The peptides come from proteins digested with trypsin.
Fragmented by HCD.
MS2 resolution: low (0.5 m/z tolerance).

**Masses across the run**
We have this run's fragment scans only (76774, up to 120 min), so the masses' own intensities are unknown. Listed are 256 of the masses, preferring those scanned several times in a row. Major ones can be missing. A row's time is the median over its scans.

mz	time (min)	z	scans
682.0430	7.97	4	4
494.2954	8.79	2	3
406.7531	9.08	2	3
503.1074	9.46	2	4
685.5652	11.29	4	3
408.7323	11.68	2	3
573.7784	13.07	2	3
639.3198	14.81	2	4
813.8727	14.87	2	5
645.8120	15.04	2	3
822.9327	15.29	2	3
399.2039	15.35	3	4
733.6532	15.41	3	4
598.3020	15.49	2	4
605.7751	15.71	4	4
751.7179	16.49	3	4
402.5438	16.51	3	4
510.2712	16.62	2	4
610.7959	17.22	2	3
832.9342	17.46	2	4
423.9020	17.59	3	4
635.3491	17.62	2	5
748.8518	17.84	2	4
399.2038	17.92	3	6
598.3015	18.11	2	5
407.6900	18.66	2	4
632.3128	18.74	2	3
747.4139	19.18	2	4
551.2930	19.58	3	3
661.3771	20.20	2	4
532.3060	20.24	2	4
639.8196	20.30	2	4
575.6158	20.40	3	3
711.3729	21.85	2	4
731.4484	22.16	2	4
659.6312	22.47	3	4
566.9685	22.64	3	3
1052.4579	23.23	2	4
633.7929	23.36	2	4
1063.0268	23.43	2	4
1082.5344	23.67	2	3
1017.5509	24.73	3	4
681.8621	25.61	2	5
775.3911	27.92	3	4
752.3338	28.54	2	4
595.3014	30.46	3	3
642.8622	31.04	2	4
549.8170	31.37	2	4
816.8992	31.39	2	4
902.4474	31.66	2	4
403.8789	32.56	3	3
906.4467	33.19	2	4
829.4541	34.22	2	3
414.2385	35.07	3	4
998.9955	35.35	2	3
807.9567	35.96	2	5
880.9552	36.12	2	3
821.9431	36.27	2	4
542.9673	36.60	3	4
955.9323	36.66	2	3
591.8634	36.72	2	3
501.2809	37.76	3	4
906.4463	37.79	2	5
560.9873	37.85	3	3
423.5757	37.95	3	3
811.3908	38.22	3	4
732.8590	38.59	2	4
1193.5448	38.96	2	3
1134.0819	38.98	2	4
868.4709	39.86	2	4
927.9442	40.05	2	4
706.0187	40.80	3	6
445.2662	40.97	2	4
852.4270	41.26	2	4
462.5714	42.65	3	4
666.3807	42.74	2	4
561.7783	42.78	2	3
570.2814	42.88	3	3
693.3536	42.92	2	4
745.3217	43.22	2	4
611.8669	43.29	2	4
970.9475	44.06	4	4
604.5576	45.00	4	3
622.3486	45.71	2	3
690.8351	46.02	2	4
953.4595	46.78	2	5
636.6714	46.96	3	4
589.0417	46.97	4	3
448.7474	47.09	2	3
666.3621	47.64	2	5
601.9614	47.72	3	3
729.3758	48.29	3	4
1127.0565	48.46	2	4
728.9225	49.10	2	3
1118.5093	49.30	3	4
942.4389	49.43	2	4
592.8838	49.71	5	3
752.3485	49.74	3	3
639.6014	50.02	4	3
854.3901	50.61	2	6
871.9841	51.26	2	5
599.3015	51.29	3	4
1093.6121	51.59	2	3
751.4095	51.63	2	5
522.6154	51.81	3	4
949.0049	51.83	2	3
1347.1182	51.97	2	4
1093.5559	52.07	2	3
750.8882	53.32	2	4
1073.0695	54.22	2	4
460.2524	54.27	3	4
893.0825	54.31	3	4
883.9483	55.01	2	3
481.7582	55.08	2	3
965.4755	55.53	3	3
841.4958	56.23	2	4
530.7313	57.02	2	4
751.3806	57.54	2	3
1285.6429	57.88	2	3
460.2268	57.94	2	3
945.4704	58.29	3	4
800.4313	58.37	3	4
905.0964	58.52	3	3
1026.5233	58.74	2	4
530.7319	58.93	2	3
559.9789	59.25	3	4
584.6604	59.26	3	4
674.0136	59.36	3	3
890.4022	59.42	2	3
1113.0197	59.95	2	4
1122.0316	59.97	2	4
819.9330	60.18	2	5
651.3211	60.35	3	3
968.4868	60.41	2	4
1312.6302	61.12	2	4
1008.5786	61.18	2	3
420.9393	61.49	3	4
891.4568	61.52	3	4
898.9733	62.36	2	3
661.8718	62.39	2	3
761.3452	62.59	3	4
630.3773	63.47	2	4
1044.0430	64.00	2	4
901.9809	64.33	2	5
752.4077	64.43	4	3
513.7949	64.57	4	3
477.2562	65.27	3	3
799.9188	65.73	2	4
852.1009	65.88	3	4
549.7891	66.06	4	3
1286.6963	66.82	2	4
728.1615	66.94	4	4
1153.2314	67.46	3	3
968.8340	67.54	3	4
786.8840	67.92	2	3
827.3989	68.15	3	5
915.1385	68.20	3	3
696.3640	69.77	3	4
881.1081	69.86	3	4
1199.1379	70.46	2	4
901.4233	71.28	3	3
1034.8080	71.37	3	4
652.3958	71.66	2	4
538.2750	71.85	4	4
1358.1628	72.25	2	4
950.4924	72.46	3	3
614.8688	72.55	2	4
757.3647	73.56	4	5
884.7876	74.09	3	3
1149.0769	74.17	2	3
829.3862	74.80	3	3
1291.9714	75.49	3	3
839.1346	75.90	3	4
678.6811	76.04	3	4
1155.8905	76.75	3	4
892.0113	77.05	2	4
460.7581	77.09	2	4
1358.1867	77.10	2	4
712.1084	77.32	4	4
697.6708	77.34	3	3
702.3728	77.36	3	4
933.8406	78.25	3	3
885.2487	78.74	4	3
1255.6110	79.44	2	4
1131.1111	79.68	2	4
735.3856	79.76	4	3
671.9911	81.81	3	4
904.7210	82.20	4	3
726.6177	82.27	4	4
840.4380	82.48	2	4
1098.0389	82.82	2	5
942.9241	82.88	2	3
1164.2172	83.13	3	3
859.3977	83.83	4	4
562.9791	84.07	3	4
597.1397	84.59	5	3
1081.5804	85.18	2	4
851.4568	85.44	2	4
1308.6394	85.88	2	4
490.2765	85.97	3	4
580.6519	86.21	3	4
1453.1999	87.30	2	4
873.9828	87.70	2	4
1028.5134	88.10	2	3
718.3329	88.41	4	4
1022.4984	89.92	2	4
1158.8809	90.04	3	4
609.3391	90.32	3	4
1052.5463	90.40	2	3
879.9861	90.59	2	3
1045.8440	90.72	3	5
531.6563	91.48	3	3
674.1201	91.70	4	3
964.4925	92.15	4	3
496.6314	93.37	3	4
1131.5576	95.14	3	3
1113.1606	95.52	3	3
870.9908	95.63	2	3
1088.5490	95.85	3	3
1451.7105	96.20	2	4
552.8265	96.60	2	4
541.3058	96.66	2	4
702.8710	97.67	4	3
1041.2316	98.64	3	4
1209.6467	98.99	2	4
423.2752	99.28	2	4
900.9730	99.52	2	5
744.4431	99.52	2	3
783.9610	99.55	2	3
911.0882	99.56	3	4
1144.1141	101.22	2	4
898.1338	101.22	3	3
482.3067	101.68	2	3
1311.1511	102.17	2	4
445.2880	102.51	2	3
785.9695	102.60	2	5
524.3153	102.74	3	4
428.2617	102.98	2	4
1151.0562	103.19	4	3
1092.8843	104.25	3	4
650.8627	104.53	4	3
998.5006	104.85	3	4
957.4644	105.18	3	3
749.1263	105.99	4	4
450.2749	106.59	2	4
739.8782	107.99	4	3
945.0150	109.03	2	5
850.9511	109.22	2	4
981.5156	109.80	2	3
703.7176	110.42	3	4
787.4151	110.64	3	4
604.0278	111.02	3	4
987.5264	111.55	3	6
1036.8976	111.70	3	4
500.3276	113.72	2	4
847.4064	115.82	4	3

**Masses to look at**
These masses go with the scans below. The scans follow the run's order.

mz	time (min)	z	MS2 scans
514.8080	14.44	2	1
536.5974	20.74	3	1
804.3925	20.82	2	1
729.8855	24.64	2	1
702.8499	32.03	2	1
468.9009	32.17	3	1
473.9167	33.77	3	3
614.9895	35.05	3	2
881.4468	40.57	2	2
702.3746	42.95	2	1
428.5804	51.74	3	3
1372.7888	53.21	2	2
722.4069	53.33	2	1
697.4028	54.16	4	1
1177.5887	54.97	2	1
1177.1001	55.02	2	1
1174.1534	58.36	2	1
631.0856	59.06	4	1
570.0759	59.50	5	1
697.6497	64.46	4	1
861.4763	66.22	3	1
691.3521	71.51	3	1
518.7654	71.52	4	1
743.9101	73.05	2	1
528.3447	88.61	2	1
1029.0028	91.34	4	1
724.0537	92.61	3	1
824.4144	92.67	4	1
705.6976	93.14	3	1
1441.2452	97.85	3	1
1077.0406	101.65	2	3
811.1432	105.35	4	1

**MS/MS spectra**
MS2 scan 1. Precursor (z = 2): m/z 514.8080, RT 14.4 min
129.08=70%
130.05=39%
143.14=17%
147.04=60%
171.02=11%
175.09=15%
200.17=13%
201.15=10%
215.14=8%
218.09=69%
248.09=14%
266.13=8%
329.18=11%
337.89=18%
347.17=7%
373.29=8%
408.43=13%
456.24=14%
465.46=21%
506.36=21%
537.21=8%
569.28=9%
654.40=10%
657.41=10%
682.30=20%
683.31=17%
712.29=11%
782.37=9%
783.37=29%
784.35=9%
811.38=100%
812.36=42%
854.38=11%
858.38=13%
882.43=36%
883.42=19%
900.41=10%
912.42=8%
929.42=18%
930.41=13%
Peptide call: VAERLLEAK
Est. probability: 0.99
Also possible: none
Ions assigned:
| m/z | ion |
|---|---|
| 129.08 | y1-H2O |
| 143.14 | a2 |
| 147.04 | y1 |
| 171.02 | b2 |
| 218.09 | y2 |
| 329.18 | y3-H2O |
| 347.17 | y3 |
| 456.24 | b4 |
| 465.46 | y8^2 |
| 569.28 | b5 |
| 682.30 | b6 |
| 783.37 | a7 |
| 811.38 | b7 |
| 812.36 | b7+i |
| 858.38 | y7 |
| 882.43 | b8 |
| 883.42 | b8+i |
| 912.42 | y8-NH3 |
| 929.42 | y8 |
| 930.41 | y8+i |

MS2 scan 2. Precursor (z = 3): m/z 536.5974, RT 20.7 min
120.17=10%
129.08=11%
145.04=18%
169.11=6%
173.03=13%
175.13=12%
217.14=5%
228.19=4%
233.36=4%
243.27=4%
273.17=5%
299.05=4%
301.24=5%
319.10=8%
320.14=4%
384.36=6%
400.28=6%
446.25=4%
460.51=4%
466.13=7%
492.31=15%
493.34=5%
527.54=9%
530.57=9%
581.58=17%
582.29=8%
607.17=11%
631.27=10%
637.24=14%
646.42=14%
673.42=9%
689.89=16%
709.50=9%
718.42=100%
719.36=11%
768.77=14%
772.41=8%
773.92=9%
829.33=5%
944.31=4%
Peptide call: ATGSEVQRGDDGIFR
Est. probability: 0.99
Also possible: none
Ions assigned:
| m/z | ion |
|---|---|
| 120.17 | immonium F |
| 145.04 | a2 |
| 173.03 | b2 |
| 175.13 | y1 |
| 299.05 | b4-H2O |
| 446.25 | b5 |
| 492.31 | y4 |
| 493.34 | y4+i |
| 530.57 | p-H2O^3 |
| 581.58 | y10^2 |
| 607.17 | y5 |
| 646.42 | y11^2 |
| 673.42 | b7 |
| 689.89 | y12^2 |
| 718.42 | y13^2 |
| 768.77 | y14^2 |
| 829.33 | b8 |

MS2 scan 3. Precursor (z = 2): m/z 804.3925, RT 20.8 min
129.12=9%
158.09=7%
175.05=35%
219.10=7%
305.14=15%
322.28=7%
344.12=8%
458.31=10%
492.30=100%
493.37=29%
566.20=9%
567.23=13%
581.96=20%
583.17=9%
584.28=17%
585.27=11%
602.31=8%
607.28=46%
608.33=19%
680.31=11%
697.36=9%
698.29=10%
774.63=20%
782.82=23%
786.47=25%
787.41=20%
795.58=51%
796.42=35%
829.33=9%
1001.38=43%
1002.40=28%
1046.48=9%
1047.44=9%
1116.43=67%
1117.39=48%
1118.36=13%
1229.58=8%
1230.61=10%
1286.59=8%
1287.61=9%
The same neutral mass as scan 2, at another charge and at about the same time. Recurring here: scan 2's b8, y1, y4, y5 and y10^2.
Peptide call: ATGSEVQRGDDGIFR
Est. probability: 0.90
Also possible: none
Ions assigned:
| m/z | ion |
|---|---|
| 158.09 | y1-NH3 |
| 175.05 | y1 |
| 305.14 | y2-NH3 |
| 322.28 | y2 |
| 492.30 | y4 |
| 493.37 | y4+i |
| 581.96 | y10^2 |
| 607.28 | y5 |
| 608.33 | y5+i |
| 795.58 | p-H2O^2 |
| 829.33 | b8 |
| 1001.38 | b10 |
| 1002.40 | b10+i |
| 1046.48 | y9-NH3 |
| 1116.43 | b11 |
| 1117.39 | b11+i |
| 1286.59 | b13 |

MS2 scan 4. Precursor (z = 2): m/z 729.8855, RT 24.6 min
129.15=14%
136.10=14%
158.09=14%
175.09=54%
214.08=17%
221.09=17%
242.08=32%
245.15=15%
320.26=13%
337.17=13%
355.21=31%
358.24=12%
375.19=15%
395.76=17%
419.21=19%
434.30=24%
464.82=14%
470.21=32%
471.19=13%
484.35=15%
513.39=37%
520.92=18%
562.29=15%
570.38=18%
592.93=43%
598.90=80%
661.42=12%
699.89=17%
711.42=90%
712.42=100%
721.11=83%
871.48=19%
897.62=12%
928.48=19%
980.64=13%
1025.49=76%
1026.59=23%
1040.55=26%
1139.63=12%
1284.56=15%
Peptide call: FDRQALHATMLR
Est. probability: 0.99
Also possible: none
Ions assigned:
| m/z | ion |
|---|---|
| 158.09 | y1-NH3 |
| 175.09 | y1 |
| 245.15 | b2-H2O |
| 419.21 | b3 or y3 |
| 470.21 | b8^2 |
| 520.92 | y9^2 or b9^2 |
| 598.90 | y10^2 |
| 721.11 | p-H2O^2 |
| 1040.55 | y9 or b9 |
| 1284.56 | b11 |

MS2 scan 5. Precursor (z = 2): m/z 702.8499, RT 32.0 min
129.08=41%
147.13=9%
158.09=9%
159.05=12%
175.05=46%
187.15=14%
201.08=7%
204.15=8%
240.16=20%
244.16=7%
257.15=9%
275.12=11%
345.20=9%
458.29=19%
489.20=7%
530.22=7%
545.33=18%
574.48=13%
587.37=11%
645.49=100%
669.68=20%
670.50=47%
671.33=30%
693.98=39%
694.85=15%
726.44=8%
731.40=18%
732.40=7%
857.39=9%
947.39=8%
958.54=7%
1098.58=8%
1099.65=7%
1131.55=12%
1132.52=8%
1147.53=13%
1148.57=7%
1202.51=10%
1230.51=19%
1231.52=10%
Peptide call: DAENTMRELAVR
Est. probability: 0.99
Also possible: none
Ions assigned:
| m/z | ion |
|---|---|
| 158.09 | y1-NH3 |
| 159.05 | a2 |
| 175.05 | y1 |
| 187.15 | b2 |
| 257.15 | y2-NH3 |
| 345.20 | y3 |
| 458.29 | y4 |
| 545.33 | y9^2 |
| 587.37 | y5 |
| 645.49 | y11^2 |
| 693.98 | p-H2O^2 |
| 726.44 | y6-NH3 |
| 857.39 | y7-NH3 |
| 947.39 | b8 |
| 958.54 | y8-NH3 |
| 1131.55 | b10 |
| 1132.52 | b10+i |
| 1230.51 | b11 |
| 1231.52 | b11+i |

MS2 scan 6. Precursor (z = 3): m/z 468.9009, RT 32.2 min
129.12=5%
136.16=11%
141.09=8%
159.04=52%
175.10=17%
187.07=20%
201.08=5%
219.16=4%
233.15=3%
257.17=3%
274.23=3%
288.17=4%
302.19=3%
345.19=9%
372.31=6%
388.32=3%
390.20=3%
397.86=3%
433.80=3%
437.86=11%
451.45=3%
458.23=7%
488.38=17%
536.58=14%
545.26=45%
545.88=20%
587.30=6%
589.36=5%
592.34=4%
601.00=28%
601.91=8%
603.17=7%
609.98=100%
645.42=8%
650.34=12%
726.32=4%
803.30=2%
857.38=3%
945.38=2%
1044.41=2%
The same neutral mass as scan 5, in a different charge state and at about the same time. Recurring here: that scan's b2, y1, y3, y4, y5, y9^2 and y11^2.
Peptide call: DAENTMRELAVR
Est. probability: 0.99
Also possible: none
Ions assigned:
| m/z | ion |
|---|---|
| 159.04 | a2 |
| 175.10 | y1 |
| 187.07 | b2 |
| 257.17 | y2-NH3 |
| 274.23 | y2 |
| 288.17 | a3 |
| 345.19 | y3 |
| 372.31 | y6^2 |
| 437.86 | y7^2 |
| 458.23 | y4 |
| 488.38 | y8^2 |
| 536.58 | y9-H2O^2 or y9-NH3^2 |
| 545.26 | y9^2 |
| 587.30 | y5 |
| 601.00 | y10-H2O^2 |
| 609.98 | y10^2 |
| 645.42 | y11^2 |

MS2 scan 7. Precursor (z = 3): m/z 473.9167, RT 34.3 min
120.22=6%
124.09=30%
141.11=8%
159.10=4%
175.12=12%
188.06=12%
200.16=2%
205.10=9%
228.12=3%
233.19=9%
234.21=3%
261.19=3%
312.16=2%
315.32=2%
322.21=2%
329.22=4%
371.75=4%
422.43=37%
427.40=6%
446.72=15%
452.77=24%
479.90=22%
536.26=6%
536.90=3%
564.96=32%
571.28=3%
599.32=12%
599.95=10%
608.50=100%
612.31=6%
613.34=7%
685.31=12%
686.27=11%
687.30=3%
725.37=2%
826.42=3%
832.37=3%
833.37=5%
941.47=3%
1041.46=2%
Peptide call: GM(ox)SGLDTLNALRR
Est. probability: 0.99
Also possible: none
Ions assigned:
| m/z | ion |
|---|---|
| 175.12 | y1 |
| 188.06 | b2-NH3 |
| 205.10 | b2 |
| 371.75 | y6^2 |
| 422.43 | y7^2 |
| 427.40 | y3-NH3 |
| 479.90 | y8^2 or b10-H2O^2 |
| 564.96 | y10^2 |
| 599.32 | y11-H2O^2 |
| 608.50 | y11^2 |
| 612.31 | y5-NH3 |
| 826.42 | y7-NH3 |
| 941.47 | y8-NH3 |

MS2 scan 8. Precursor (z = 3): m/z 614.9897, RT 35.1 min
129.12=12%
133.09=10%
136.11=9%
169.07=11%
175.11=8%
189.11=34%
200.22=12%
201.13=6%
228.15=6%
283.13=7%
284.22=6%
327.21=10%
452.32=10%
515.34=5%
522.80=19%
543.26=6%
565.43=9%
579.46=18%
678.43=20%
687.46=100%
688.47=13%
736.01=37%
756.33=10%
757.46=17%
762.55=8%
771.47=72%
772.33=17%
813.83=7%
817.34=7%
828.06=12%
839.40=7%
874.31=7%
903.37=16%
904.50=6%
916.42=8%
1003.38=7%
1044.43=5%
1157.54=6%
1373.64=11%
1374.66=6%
Peptide call: YELHHHVQITDPAIVA
Est. probability: 0.99
Also possible: none
Ions assigned:
| m/z | ion |
|---|---|
| 136.11 | immonium Y |
| 189.11 | y2 |
| 452.32 | y5-H2O |
| 515.34 | a4 |
| 522.80 | b8^2 |
| 543.26 | b4 |
| 579.46 | b9^2 |
| 678.43 | b11-H2O^2 |
| 687.46 | b11^2 |
| 736.01 | b12^2 |
| 762.55 | b13-H2O^2 |
| 771.47 | b13^2 |
| 817.34 | b6 |
| 828.06 | b14^2 |
| 916.42 | b7 |
| 1044.43 | b8 |
| 1157.54 | b9 |
| 1373.64 | b11 |
| 1374.66 | b11+i |

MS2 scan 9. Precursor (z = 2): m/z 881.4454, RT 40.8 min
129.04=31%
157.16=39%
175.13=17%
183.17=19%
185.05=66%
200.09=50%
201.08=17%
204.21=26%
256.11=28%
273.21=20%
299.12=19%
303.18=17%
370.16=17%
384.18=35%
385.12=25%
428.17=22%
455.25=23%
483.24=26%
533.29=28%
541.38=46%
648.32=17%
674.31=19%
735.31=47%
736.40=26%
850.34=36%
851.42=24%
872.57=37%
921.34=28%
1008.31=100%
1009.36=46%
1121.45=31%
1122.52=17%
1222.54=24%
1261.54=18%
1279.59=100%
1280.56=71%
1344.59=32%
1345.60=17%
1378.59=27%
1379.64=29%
Peptide call: none found

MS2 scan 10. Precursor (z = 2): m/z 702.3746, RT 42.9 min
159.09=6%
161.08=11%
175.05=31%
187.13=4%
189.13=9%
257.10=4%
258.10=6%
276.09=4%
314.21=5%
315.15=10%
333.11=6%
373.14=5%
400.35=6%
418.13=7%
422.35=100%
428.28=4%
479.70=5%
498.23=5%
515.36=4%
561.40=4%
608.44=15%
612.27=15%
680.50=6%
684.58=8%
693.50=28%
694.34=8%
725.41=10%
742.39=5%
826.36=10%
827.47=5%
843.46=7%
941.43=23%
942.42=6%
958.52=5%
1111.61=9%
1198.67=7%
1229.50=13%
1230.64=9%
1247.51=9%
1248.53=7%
Relative to scan 7, this peptide measures about 15.99 Da lighter. Shared peaks include that scan's y1, y7^2 and y11^2. Moved by the same mass: that scan's b2 to 189.13.
Peptide call: GMSGLDTLNALRR
Est. probability: 0.99
Also possible: none
Ions assigned:
| m/z | ion |
|---|---|
| 161.08 | a2 |
| 175.05 | y1 |
| 189.13 | b2 |
| 258.10 | b3-H2O |
| 276.09 | b3 |
| 314.21 | y2-NH3 |
| 315.15 | b4-H2O |
| 333.11 | b4 |
| 418.13 | a5 |
| 422.35 | y7^2 |
| 428.28 | b5-H2O |
| 479.70 | y8^2 |
| 498.23 | y4-NH3 |
| 515.36 | y4 |
| 561.40 | b6 |
| 608.44 | y11^2 |
| 612.27 | y5-NH3 |
| 693.50 | p-H2O^2 |
| 725.41 | y6-NH3 |
| 742.39 | y6 |
| 826.36 | y7-NH3 |
| 827.47 | y7-NH3+i |
| 843.46 | y7 |
| 941.43 | y8-NH3 |
| 958.52 | y8 |
| 1111.61 | y10-NH3 |
| 1198.67 | y11-NH3 |
| 1229.50 | b12 |
| 1230.64 | b12+i |

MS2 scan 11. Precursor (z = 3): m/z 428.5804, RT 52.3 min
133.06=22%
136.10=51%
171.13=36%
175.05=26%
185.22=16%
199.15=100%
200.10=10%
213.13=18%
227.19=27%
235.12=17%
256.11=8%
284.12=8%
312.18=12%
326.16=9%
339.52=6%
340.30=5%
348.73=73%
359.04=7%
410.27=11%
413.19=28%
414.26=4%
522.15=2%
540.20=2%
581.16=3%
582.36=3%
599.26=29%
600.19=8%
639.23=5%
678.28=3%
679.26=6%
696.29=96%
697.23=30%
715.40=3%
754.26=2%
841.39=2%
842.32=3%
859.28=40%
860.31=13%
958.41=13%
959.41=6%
Peptide call: LLVVYPWTHR
Est. probability: 0.99
Also possible: none
Ions assigned:
| m/z | ion |
|---|---|
| 136.10 | immonium Y |
| 175.05 | y1 |
| 199.15 | a2 |
| 213.13 | b4^2 |
| 227.19 | b2 |
| 312.18 | y2 |
| 326.16 | b3 |
| 339.52 | y5-H2O^2 |
| 348.73 | y5^2 |
| 413.19 | y3 |
| 414.26 | y3+i |
| 581.16 | y4-H2O |
| 599.26 | y4 |
| 600.19 | y4+i |
| 678.28 | y5-H2O |
| 679.26 | y5-NH3 |
| 696.29 | y5 |
| 697.23 | y5+i |
| 841.39 | y6-H2O |
| 842.32 | y6-NH3 |
| 859.28 | y6 |
| 860.31 | y6+i |
| 958.41 | y7 |
| 959.41 | y7+i |

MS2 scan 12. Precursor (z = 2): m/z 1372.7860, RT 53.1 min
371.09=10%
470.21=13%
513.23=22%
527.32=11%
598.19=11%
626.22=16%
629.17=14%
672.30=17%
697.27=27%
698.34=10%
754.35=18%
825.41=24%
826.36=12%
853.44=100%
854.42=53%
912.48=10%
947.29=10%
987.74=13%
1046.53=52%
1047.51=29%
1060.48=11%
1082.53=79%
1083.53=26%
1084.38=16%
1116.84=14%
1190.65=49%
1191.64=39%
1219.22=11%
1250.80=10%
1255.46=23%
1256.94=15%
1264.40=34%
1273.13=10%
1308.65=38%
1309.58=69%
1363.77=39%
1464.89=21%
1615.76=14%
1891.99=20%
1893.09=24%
Peptide call: KVVADIAGVPAQINIAEVRKPELDAK
Est. probability: 0.90
Also possible: none
Ions assigned:
| m/z | ion |
|---|---|
| 513.23 | b5 |
| 626.22 | b6 |
| 672.30 | y6 |
| 697.27 | b7 |
| 698.34 | b7+i |
| 754.35 | b8 |
| 825.41 | a9 |
| 853.44 | b9 |
| 854.42 | b9+i |
| 1060.48 | y20^2 |
| 1116.84 | y21^2 |
| 1264.40 | b24^2 |
| 1308.65 | y25^2 |
| 1363.77 | p-H2O^2 |
| 1891.99 | y17 |
| 1893.09 | y17+i |

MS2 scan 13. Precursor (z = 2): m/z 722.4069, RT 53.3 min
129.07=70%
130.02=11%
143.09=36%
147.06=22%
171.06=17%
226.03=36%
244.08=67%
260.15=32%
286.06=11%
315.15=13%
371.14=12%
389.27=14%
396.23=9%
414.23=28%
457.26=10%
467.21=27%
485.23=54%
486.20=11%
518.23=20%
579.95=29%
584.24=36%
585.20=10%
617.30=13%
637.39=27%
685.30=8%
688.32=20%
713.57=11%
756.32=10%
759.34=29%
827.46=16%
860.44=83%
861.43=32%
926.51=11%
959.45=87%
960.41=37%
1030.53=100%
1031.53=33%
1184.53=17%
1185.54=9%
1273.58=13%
Peptide call: GIDKAVTAAVEELK
Est. probability: 0.99
Also possible: none
Ions assigned:
| m/z | ion |
|---|---|
| 129.07 | y1-H2O |
| 143.09 | a2 |
| 147.06 | y1 |
| 171.06 | b2 |
| 260.15 | y2 |
| 286.06 | b3 |
| 371.14 | y3-H2O or y7-H2O^2 |
| 389.27 | y3 |
| 396.23 | b4-H2O |
| 414.23 | b4 |
| 457.26 | a5 |
| 467.21 | b5-H2O |
| 485.23 | b5 |
| 486.20 | b5+i |
| 518.23 | y4 |
| 579.95 | y11^2 |
| 584.24 | b6 |
| 585.20 | b6+i |
| 617.30 | y5 |
| 637.39 | y12^2 |
| 685.30 | b7 |
| 688.32 | y6 |
| 713.57 | p-H2O^2 |
| 756.32 | b8 |
| 759.34 | y7 |
| 827.46 | b9 |
| 860.44 | y8 |
| 861.43 | y8+i |
| 926.51 | b10 |
| 959.45 | y9 |
| 960.41 | y9+i |
| 1030.53 | y10 |
| 1031.53 | y10+i |
| 1184.53 | b12 |
| 1185.54 | b12+i |
| 1273.58 | y12 |

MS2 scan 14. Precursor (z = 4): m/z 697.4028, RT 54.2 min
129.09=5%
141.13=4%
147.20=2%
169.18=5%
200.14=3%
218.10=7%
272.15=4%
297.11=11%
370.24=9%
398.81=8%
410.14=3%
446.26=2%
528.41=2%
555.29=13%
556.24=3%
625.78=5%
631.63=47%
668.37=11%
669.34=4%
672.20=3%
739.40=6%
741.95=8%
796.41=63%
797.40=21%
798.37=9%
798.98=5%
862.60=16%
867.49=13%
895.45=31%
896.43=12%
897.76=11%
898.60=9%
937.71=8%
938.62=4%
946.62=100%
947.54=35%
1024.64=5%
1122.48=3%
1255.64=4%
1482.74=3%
Peptide call: K(ac)VVADIAGVPAQINIAEVRKPELDAK
Est. probability: 0.50
Also possible: (ac)-KVVADIAGVPAQINIAEVRKPELDAK 0.30
Ions assigned under the best match:
| m/z | ion |
|---|---|
| 129.09 | y1-H2O |
| 147.20 | y1 |
| 200.14 | y2-H2O |
| 218.10 | y2 |
| 370.24 | b7^2 |
| 398.81 | b8^2 |
| 446.26 | y4 |
| 528.41 | y9^2 |
| 555.29 | b5 |
| 556.24 | b5+i |
| 631.63 | y17^3 |
| 668.37 | b6 |
| 669.34 | b6+i |
| 672.20 | y6 |
| 739.40 | b7 |
| 741.95 | y13^2 |
| 796.41 | b8 |
| 797.40 | b8+i |
| 862.60 | y15^2 |
| 867.49 | a9 |
| 895.45 | b9 |
| 896.43 | b9+i |
| 897.76 | y16^2 |
| 937.71 | y17-H2O^2 |
| 946.62 | y17^2 |
| 1024.64 | y19^2 |
| 1255.64 | y11 |
| 1482.74 | y13 |

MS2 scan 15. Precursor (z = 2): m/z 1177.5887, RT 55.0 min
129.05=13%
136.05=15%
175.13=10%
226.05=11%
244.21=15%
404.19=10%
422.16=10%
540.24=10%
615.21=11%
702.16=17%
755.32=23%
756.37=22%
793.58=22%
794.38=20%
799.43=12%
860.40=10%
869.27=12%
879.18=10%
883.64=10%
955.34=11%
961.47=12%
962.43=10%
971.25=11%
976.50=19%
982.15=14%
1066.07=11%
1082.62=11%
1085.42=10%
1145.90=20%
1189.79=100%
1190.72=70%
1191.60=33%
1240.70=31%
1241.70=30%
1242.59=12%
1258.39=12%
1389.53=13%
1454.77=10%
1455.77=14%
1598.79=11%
Peptide call: GGGRPDMAQ(deam)AGGTDAAALPAALASVK
Est. probability: 0.50
Also possible: none
Ions assigned:
| m/z | ion |
|---|---|
| 129.05 | y1-H2O |
| 404.19 | y4 |
| 540.24 | b6 |
| 869.27 | y9 |
| 971.25 | a11 |
| 982.15 | b11-NH3 |
| 1082.62 | y12 |
| 1598.79 | b18 |

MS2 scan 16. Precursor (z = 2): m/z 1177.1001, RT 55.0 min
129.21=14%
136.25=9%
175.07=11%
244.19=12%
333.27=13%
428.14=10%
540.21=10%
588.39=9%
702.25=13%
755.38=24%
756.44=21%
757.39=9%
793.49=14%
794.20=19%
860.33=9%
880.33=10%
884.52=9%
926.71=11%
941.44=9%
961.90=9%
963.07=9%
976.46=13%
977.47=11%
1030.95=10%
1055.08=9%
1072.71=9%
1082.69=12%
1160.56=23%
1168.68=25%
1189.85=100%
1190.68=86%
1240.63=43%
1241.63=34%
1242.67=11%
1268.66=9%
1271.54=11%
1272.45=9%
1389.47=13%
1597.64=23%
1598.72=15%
Peptide call: GGGRPDMAQAGGTDAAALPAALASVK
Est. probability: 0.90
Also possible: none
Ions assigned:
| m/z | ion |
|---|---|
| 333.27 | y3 |
| 540.21 | b6 |
| 588.39 | y6 |
| 756.44 | y8 |
| 757.39 | y8+i |
| 941.44 | b10 |
| 1082.69 | y12 |
| 1271.54 | b14 |
| 1272.45 | b14+i |
| 1597.64 | b18 |
| 1598.72 | b18+i |

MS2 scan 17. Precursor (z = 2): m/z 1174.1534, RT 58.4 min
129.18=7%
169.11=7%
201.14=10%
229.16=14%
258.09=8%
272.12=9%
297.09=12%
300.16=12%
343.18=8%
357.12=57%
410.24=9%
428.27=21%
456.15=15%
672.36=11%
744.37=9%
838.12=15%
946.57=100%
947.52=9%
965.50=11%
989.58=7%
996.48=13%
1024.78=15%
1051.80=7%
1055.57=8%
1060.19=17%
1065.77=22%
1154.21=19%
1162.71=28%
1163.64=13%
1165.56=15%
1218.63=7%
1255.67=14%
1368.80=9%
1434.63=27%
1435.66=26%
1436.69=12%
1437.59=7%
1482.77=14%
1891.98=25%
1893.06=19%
Relative to scan 12, this peptide measures about 397.27 Da lighter. Recurring here: that scan's y6, y17 and y20^2. Shifted by that mass, divided by the ion's charge: that scan's b6 to 229.16 (b2 here), b7 to 300.16 (b3 here), b8 to 357.12 (b4 here), b9 to 456.15 (b5 here), b24^2 to 1065.77 (b20^2 here).
Peptide call: DIAGVPAQINIAEVRKPELDAK
Est. probability: 0.99
Also possible: none
Ions assigned:
| m/z | ion |
|---|---|
| 129.18 | y1-H2O |
| 201.14 | a2 or y2-NH3 |
| 229.16 | b2 |
| 272.12 | a3 |
| 300.16 | b3 |
| 357.12 | b4 |
| 428.27 | a5 or y4-H2O |
| 456.15 | b5 |
| 672.36 | y6 |
| 946.57 | y17^2 |
| 996.48 | y18^2 |
| 1024.78 | y19^2 |
| 1055.57 | y9 |
| 1060.19 | y20^2 |
| 1065.77 | b20^2 |
| 1163.64 | b12 |
| 1255.67 | y11 |
| 1368.80 | y12 |
| 1482.77 | y13 |
| 1891.98 | y17 |
| 1893.06 | y17+i |

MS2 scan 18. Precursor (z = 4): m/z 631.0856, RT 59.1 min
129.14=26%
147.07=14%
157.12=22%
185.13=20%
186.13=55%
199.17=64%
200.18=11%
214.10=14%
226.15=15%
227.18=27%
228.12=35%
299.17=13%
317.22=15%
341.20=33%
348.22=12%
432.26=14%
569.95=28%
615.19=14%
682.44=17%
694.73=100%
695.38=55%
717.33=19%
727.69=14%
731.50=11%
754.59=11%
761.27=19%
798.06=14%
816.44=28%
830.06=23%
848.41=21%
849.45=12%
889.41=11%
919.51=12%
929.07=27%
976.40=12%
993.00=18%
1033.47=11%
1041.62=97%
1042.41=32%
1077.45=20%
Peptide call: ILNVPQDLYEKGYVKDVDDGLK
Est. probability: 0.99
Also possible: none
Ions assigned:
| m/z | ion |
|---|---|
| 129.14 | y1-H2O |
| 147.07 | y1 |
| 199.17 | a2 |
| 227.18 | b2 |
| 299.17 | y3-H2O |
| 317.22 | y3 |
| 341.20 | b3 |
| 432.26 | y4 |
| 694.73 | y18^3 |
| 761.27 | y7 |
| 889.41 | y8 |
| 929.07 | y16^2 |
| 993.00 | y17^2 |
| 1041.62 | y18^2 |

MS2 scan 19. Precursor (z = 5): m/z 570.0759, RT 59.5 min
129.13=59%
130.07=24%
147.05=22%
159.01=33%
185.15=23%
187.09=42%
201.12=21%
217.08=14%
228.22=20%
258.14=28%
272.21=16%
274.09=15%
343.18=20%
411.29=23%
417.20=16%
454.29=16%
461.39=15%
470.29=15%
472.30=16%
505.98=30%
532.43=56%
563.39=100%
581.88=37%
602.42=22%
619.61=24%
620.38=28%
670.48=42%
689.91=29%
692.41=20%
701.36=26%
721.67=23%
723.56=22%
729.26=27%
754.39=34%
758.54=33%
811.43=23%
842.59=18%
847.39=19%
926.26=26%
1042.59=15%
Peptide call: RDAEGMEHHVSEETLDAFRLFTQK
Est. probability: 0.99
Also possible: none
Ions assigned:
| m/z | ion |
|---|---|
| 129.13 | a1 or y1-H2O |
| 147.05 | y1 |
| 258.14 | y2-NH3 |
| 272.21 | b2 |
| 343.18 | b3 |
| 470.29 | y7^2 |
| 472.30 | b4 |
| 505.98 | y8^2 |
| 532.43 | b9^2 |
| 563.39 | y9^2 |
| 581.88 | b10^2 |
| 670.48 | y11^2 |
| 689.91 | b12^2 |
| 754.39 | b13^2 |
| 926.26 | b8 |

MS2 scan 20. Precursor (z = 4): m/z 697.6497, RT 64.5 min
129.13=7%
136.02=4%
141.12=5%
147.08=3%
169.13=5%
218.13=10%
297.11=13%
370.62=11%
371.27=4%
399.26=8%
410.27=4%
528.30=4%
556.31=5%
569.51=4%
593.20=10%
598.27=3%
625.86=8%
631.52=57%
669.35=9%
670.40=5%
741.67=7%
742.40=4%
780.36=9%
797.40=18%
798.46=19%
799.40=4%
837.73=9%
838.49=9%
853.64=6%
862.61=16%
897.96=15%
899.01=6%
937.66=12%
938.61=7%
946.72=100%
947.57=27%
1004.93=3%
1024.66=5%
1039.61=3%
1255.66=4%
Compared with scan 12, the neutral mass is about 43.01 Da heavier. Shifted by that mass: that scan's b5 to 556.31, b6 to 669.35, b8 to 797.40.
Peptide call: K(carb)VVADIAGVPAQINIAEVRKPELDAK
Est. probability: 0.75
Also possible: (carb)-KVVADIAGVPAQINIAEVRKPELDAK 0.10
Ions assigned under the best match:
| m/z | ion |
|---|---|
| 129.13 | y1-H2O |
| 136.02 | b2^2 |
| 147.08 | y1 |
| 218.13 | y2 |
| 370.62 | b7^2 |
| 399.26 | b8^2 |
| 556.31 | b5 |
| 593.20 | y10^2 or y16-H2O^3 |
| 631.52 | y17^3 |
| 669.35 | b6 |
| 670.40 | b6+i |
| 742.40 | y13^2 |
| 780.36 | b8-NH3 |
| 797.40 | b8 |
| 798.46 | y14^2 |
| 853.64 | y15-H2O^2 |
| 862.61 | y15^2 |
| 897.96 | y16^2 |
| 937.66 | y17-H2O^2 |
| 946.72 | y17^2 |
| 1024.66 | y19^2 |
| 1255.66 | y11 |

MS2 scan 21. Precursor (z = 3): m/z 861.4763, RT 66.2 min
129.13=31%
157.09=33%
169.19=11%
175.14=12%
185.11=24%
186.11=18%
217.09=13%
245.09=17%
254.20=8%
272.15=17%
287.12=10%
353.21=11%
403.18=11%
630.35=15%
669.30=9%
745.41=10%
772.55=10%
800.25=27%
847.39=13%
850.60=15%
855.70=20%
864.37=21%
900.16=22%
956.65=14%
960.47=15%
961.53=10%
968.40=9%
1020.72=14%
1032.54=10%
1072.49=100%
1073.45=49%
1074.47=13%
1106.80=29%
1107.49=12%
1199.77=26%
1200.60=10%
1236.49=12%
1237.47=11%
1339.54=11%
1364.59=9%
Peptide call: AISVGDKIVGVGQTGKPMVDVIGWR
Est. probability: 0.99
Also possible: none
Ions assigned:
| m/z | ion |
|---|---|
| 157.09 | a2 or y1-H2O |
| 175.14 | y1 |
| 185.11 | b2 |
| 254.20 | b3-H2O |
| 272.15 | b3 |
| 353.21 | b4-H2O |
| 630.35 | y5 |
| 745.41 | y6 |
| 772.55 | y14^2 |
| 800.25 | y23^3 |
| 850.60 | y16^2 |
| 855.70 | p-H2O^3 |
| 900.16 | y17^2 |
| 956.65 | y18^2 |
| 1020.72 | y19^2 |
| 1072.49 | y9 |
| 1073.45 | y9+i |
| 1106.80 | y21^2 |
| 1199.77 | y23^2 |
| 1200.60 | y10 |

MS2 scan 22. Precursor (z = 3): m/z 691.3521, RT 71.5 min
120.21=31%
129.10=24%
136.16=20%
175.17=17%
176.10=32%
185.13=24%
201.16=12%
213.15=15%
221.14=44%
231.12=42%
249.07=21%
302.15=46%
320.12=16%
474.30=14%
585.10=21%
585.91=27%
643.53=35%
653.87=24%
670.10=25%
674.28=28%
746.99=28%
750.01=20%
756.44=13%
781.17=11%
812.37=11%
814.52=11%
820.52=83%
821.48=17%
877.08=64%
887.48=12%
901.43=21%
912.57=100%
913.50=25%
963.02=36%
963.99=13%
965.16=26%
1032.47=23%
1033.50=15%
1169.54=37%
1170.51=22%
Peptide call: FTALFDAHHMNIAELVSR
Est. probability: 0.99
Also possible: none
Ions assigned:
| m/z | ion |
|---|---|
| 120.21 | immonium F |
| 175.17 | y1 |
| 221.14 | a2 |
| 231.12 | b2-H2O |
| 249.07 | b2 |
| 302.15 | y5^2 or b3-H2O |
| 320.12 | b3 |
| 474.30 | y4 |
| 585.10 | y10^2 or y15^3 |
| 643.53 | b11^2 |
| 653.87 | y11^2 |
| 674.28 | y6 |
| 746.99 | y13^2 |
| 820.52 | y14^2 |
| 877.08 | y15^2 |
| 901.43 | y8 |
| 912.57 | y16^2 |
| 963.02 | y17^2 |
| 1032.47 | y9 |
| 1033.50 | y9+i |
| 1169.54 | y10 |
| 1170.51 | y10+i |

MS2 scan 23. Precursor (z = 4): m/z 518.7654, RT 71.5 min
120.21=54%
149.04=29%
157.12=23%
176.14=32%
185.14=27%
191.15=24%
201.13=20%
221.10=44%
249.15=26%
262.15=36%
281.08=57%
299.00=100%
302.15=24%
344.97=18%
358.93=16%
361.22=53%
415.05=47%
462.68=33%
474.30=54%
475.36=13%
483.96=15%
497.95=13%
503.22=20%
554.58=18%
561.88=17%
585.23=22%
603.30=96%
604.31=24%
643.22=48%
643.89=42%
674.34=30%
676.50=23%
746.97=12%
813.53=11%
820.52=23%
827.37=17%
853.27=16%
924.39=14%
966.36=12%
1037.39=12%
Same neutral mass as scan 22, at another charge and at about the same time. The peaks in common include that scan's b2, b11^2, y4, y6, y13^2 and y14^2.
Peptide call: FTALFDAHHMNIAELVSR
Est. probability: 0.99
Also possible: none
Ions assigned:
| m/z | ion |
|---|---|
| 120.21 | immonium F |
| 157.12 | y1-H2O |
| 221.10 | a2 |
| 249.15 | b2 |
| 262.15 | y2 |
| 302.15 | b3-H2O or y5^2 |
| 361.22 | y3 |
| 474.30 | y4 |
| 475.36 | y4+i |
| 585.23 | y10^2 or y15^3 |
| 603.30 | y5 |
| 604.31 | y5+i |
| 643.22 | b11^2 |
| 674.34 | y6 |
| 746.97 | y13^2 |
| 820.52 | y14^2 |

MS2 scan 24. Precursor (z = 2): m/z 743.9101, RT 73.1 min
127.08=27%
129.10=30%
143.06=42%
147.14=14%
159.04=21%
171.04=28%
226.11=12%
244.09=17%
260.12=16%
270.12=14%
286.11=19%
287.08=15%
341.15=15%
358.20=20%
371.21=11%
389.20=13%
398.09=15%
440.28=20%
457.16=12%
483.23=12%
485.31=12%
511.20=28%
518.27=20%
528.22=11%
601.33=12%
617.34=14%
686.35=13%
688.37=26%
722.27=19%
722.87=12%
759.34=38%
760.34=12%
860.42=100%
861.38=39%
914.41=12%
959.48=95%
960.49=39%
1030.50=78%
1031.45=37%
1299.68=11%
Compared with scan 13, this peptide measures about 43.01 Da heavier. The peaks in common include scan 13's y3, y4, y5, y6, y7, y8, y9 and y10. Moved by the same mass, divided by the ion's charge: scan 13's b4 to 457.16, b5 to 528.22, y11^2 to 601.33.
Peptide call: GIDK(carb)AVTAAVEELK
Est. probability: 0.90
Also possible: none
Ions assigned:
| m/z | ion |
|---|---|
| 129.10 | y1-H2O |
| 143.06 | a2 |
| 147.14 | y1 |
| 171.04 | b2 |
| 260.12 | y2 |
| 286.11 | b3 |
| 371.21 | y3-H2O or y7-H2O^2 |
| 389.20 | y3 |
| 440.28 | b4-NH3 |
| 457.16 | b4 |
| 485.31 | b10^2 |
| 511.20 | b5-NH3 |
| 518.27 | y4 |
| 528.22 | b5 |
| 601.33 | y11^2 |
| 617.34 | y5 |
| 688.37 | y6 |
| 759.34 | y7 |
| 760.34 | y7+i |
| 860.42 | y8 |
| 861.38 | y8+i |
| 959.48 | y9 |
| 960.49 | y9+i |
| 1030.50 | y10 |
| 1031.45 | y10+i |
| 1299.68 | y12-NH3 |

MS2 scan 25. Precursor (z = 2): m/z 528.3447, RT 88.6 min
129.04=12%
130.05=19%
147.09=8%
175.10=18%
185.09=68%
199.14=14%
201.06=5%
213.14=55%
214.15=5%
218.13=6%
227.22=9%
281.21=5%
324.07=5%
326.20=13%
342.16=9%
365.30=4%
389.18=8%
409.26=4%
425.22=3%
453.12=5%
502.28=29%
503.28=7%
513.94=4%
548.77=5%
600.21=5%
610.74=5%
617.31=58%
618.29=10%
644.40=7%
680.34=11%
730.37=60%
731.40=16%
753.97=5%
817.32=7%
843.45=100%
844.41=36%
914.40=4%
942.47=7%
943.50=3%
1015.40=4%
Peptide call: LVLISGKPTK
Est. probability: 0.85
Also possible: none
Ions assigned:
| m/z | ion |
|---|---|
| 129.04 | y1-H2O |
| 130.05 | y1-NH3 |
| 147.09 | y1 |
| 185.09 | a2 |
| 213.14 | b2 |
| 326.20 | b3 |
| 600.21 | y6-NH3 |
| 617.31 | y6 |
| 618.29 | y6+i |
| 730.37 | y7 |
| 731.40 | y7+i |
| 843.45 | y8 |
| 844.41 | y8+i |
| 942.47 | y9 |
| 943.50 | y9+i |

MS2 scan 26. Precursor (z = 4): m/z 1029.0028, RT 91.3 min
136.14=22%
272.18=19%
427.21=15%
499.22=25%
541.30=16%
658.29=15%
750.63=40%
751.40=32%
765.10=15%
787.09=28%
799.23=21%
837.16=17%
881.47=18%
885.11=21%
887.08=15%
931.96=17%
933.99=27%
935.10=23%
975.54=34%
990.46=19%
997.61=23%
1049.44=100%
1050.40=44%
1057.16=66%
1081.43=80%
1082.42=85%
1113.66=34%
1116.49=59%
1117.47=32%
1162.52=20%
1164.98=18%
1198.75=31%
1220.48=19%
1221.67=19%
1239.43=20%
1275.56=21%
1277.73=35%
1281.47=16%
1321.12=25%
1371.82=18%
Peptide call: GLIGFRSEFMTMTSGTGLLYSTFSHYDDVRPGEVGQR isolated at M+1
Est. probability: 0.90
Also possible: none
Ions assigned:
| m/z | ion |
|---|---|
| 136.14 | immonium Y |
| 499.22 | y9^2 |
| 931.96 | y16^2 |
| 975.54 | y17^2 |
| 990.46 | b9-NH3 |
| 997.61 | y9 |
| 1057.16 | y18^2 |
| 1082.42 | b20^2 |
| 1113.66 | y19^2 |
| 1116.49 | b21-H2O^2 |
| 1198.75 | y21^2 |
| 1221.67 | b11-H2O |
| 1239.43 | b11 |
| 1277.73 | y23^2 |
| 1321.12 | y24^2 |
| 1371.82 | y25^2 |

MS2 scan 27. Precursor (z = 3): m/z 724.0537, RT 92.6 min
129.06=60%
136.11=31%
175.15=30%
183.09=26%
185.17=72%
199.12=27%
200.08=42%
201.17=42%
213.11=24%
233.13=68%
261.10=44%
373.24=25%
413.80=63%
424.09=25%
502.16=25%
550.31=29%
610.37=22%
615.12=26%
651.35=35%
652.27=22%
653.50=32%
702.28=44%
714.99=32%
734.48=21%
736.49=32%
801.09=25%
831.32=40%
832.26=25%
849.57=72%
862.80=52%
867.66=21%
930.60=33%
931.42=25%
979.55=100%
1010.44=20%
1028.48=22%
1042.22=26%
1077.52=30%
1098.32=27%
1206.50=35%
Peptide call: LVPYYTVKEFVESLETPR
Est. probability: 0.99
Also possible: none
Ions assigned:
| m/z | ion |
|---|---|
| 136.11 | immonium Y |
| 175.15 | y1 |
| 185.17 | a2 |
| 213.11 | b2 |
| 373.24 | y3 |
| 502.16 | y4 |
| 615.12 | y15-H2O^3 or y5 |
| 653.50 | y16^3 |
| 702.28 | y6 |
| 831.32 | y7 |
| 832.26 | y7+i |
| 849.57 | y14^2 |
| 930.60 | y8 or y15^2 |
| 979.55 | y16^2 |
| 1077.52 | y9 |
| 1206.50 | y10 |

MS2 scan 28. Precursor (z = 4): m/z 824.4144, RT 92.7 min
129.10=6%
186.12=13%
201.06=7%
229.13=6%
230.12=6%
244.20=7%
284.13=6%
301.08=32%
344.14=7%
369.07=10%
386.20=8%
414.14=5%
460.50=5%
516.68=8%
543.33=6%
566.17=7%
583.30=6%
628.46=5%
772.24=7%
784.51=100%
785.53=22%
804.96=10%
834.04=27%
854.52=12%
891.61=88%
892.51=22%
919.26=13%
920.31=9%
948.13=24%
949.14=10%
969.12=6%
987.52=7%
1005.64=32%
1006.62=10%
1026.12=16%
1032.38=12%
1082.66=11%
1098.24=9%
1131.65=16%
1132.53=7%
Peptide call: RAEGDGEGFIVIDDLVDTGGTAVAIREMYPK
Est. probability: 0.90
Also possible: none
Ions assigned:
| m/z | ion |
|---|---|
| 244.20 | y2 |
| 386.20 | a4 |
| 414.14 | b4 |
| 516.68 | b10^2 |
| 566.17 | b11^2 |
| 772.24 | b8 |
| 804.96 | y15^2 |
| 854.52 | y16^2 |
| 919.26 | b9 |
| 920.31 | b9+i |
| 1026.12 | y19^2 |
| 1032.38 | b10 |
| 1082.66 | y20^2 |
| 1131.65 | b11 |
| 1132.53 | b11+i |

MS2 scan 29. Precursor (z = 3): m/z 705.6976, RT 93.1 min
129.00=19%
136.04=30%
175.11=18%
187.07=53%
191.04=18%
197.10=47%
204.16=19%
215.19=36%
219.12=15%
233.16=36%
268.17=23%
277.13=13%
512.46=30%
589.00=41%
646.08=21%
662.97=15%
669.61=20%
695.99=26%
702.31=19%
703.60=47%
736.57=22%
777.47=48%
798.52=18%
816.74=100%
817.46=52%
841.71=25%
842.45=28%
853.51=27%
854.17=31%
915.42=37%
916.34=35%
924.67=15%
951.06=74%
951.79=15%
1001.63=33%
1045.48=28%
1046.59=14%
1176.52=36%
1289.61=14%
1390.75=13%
Peptide call: LTAFEYTIMETLIRNN(deam)GK
Est. probability: 0.80
Also possible: LTAFEYTIMETLIRN(deam)NGK 0.10
Ions assigned under the best match:
| m/z | ion |
|---|---|
| 129.00 | y1-H2O |
| 136.04 | immonium Y |
| 187.07 | a2 |
| 197.10 | b2-H2O |
| 204.16 | y2 |
| 215.19 | b2 |
| 268.17 | b3-H2O |
| 589.00 | y10^2 or y5 |
| 695.99 | y12^2 |
| 702.31 | y6 |
| 777.47 | y13^2 |
| 798.52 | y7-NH3 or a7 |
| 841.71 | y14^2 or b14^2 |
| 915.42 | y15^2 |
| 951.06 | y16^2 |
| 1001.63 | y17^2 |
| 1045.48 | y9 |
| 1046.59 | y9+i |
| 1176.52 | y10 |
| 1289.61 | y11 |
| 1390.75 | y12 |

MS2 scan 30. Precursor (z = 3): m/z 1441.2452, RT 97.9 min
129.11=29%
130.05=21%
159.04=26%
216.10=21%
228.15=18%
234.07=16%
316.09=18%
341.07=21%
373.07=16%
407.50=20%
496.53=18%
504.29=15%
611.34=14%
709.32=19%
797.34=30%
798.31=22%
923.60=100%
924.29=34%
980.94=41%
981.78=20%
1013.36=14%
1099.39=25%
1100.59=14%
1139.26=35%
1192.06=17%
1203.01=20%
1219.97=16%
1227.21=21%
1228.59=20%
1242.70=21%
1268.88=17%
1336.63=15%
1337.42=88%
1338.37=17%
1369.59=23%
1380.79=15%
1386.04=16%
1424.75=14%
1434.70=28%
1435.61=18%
Peptide call: WEGGDSNSDDYDLESDMSNGWDPNEMFKFNEENYGVK isolated at M+1
Est. probability: 0.75
Also possible: WEGGDSNSDDYDLESDMSN(deam)GWDPNEMFKFNEENYGVK 0.05
Ions assigned under the best match:
| m/z | ion |
|---|---|
| 129.11 | y1-H2O |
| 159.04 | immonium W |
| 228.15 | y2-H2O |
| 316.09 | b2 |
| 373.07 | b3 |
| 709.32 | y6 |
| 923.60 | y15^2 |
| 980.94 | y16^2 |
| 1099.39 | y9 |
| 1100.59 | y9+i |
| 1203.01 | y20^2 |
| 1268.88 | y21^2 |
| 1369.59 | y23^2 |

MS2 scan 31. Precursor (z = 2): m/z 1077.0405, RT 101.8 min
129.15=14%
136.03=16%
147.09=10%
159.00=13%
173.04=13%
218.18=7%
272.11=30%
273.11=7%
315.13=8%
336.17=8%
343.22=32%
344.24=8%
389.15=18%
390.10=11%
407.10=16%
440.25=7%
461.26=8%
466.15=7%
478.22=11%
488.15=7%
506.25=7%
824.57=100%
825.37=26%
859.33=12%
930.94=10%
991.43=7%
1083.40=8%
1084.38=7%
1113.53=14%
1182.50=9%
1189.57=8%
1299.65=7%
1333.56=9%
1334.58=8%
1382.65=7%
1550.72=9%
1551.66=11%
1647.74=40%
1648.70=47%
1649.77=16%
Peptide call: TAVAYPPASLVNTFGEWMAK
Est. probability: 0.99
Also possible: none
Ions assigned:
| m/z | ion |
|---|---|
| 129.15 | y1-H2O |
| 136.03 | immonium Y |
| 147.09 | y1 |
| 159.00 | immonium W |
| 173.04 | b2 |
| 218.18 | y2 |
| 272.11 | b3 |
| 315.13 | a4 |
| 343.22 | b4 |
| 478.22 | a5 |
| 488.15 | b5-H2O |
| 506.25 | b5 |
| 824.57 | y15^2 |
| 991.43 | y18^2 |
| 1083.40 | y9 |
| 1182.50 | y10 |
| 1382.65 | y12 |
| 1550.72 | y14 |
| 1647.74 | y15 |
| 1648.70 | y15+i |

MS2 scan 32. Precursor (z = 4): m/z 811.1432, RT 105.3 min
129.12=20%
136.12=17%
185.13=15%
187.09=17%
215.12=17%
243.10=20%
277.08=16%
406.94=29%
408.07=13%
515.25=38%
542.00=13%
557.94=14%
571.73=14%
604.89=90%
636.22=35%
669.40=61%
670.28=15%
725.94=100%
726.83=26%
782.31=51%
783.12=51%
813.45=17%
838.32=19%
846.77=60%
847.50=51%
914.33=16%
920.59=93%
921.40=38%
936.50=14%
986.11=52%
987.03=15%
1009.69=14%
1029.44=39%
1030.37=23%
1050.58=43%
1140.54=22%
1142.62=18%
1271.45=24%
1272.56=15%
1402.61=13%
Peptide call: VDARQDQTDIEMFELLEPIADGFRNYR
Est. probability: 0.90
Also possible: none
Ions assigned:
| m/z | ion |
|---|---|
| 136.12 | immonium Y |
| 187.09 | a2 |
| 215.12 | b2 |
| 406.94 | y6^2 |
| 515.25 | b9^2 |
| 571.73 | b10^2 |
| 604.89 | y10^2 |
| 636.22 | b11^2 |
| 669.40 | y11^2 |
| 725.94 | y12^2 |
| 782.31 | y13^2 |
| 813.45 | b7 |
| 846.77 | y14^2 |
| 914.33 | b8 |
| 920.59 | y15^2 |
| 986.11 | y16^2 |
| 1029.44 | b9 |
| 1030.37 | b9+i |
| 1050.58 | y17^2 |
| 1142.62 | b10 |
| 1271.45 | b11 |
| 1272.56 | b11+i |
| 1402.61 | b12 |

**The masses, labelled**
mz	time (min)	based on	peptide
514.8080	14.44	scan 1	VAERLLEAK
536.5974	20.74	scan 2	ATGSEVQRGDDGIFR
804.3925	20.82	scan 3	ATGSEVQRGDDGIFR
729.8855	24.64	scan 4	FDRQALHATMLR
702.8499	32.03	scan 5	DAENTMRELAVR
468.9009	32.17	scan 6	DAENTMRELAVR
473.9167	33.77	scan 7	GM(ox)SGLDTLNALRR
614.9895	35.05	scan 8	YELHHHVQITDPAIVA
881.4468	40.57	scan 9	no label
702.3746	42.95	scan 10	GMSGLDTLNALRR
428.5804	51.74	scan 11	LLVVYPWTHR
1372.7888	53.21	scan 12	KVVADIAGVPAQINIAEVRKPELDAK
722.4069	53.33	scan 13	GIDKAVTAAVEELK
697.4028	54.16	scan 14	K(ac)VVADIAGVPAQINIAEVRKPELDAK (only a guess)
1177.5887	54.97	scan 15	GGGRPDMAQ(deam)AGGTDAAALPAALASVK (only a guess)
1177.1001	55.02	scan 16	GGGRPDMAQAGGTDAAALPAALASVK
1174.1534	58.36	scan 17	DIAGVPAQINIAEVRKPELDAK
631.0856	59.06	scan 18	ILNVPQDLYEKGYVKDVDDGLK
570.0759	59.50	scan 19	RDAEGMEHHVSEETLDAFRLFTQK
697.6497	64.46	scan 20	K(carb)VVADIAGVPAQINIAEVRKPELDAK (site uncertain)
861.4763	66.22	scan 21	AISVGDKIVGVGQTGKPMVDVIGWR
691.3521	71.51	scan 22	FTALFDAHHMNIAELVSR
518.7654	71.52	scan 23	FTALFDAHHMNIAELVSR
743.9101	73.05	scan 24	GIDK(carb)AVTAAVEELK
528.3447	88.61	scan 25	LVLISGKPTK
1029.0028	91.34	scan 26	GLIGFRSEFMTMTSGTGLLYSTFSHYDDVRPGEVGQR isolated at M+1
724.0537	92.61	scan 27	LVPYYTVKEFVESLETPR
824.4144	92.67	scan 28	RAEGDGEGFIVIDDLVDTGGTAVAIREMYPK
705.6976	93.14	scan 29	LTAFEYTIMETLIRNN(deam)GK (site uncertain)
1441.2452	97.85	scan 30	WEGGDSNSDDYDLESDMSNGWDPNEMFKFNEENYGVK isolated at M+1 (uncertain)
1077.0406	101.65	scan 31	TAVAYPPASLVNTFGEWMAK
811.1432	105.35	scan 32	VDARQDQTDIEMFELLEPIADGFRNYR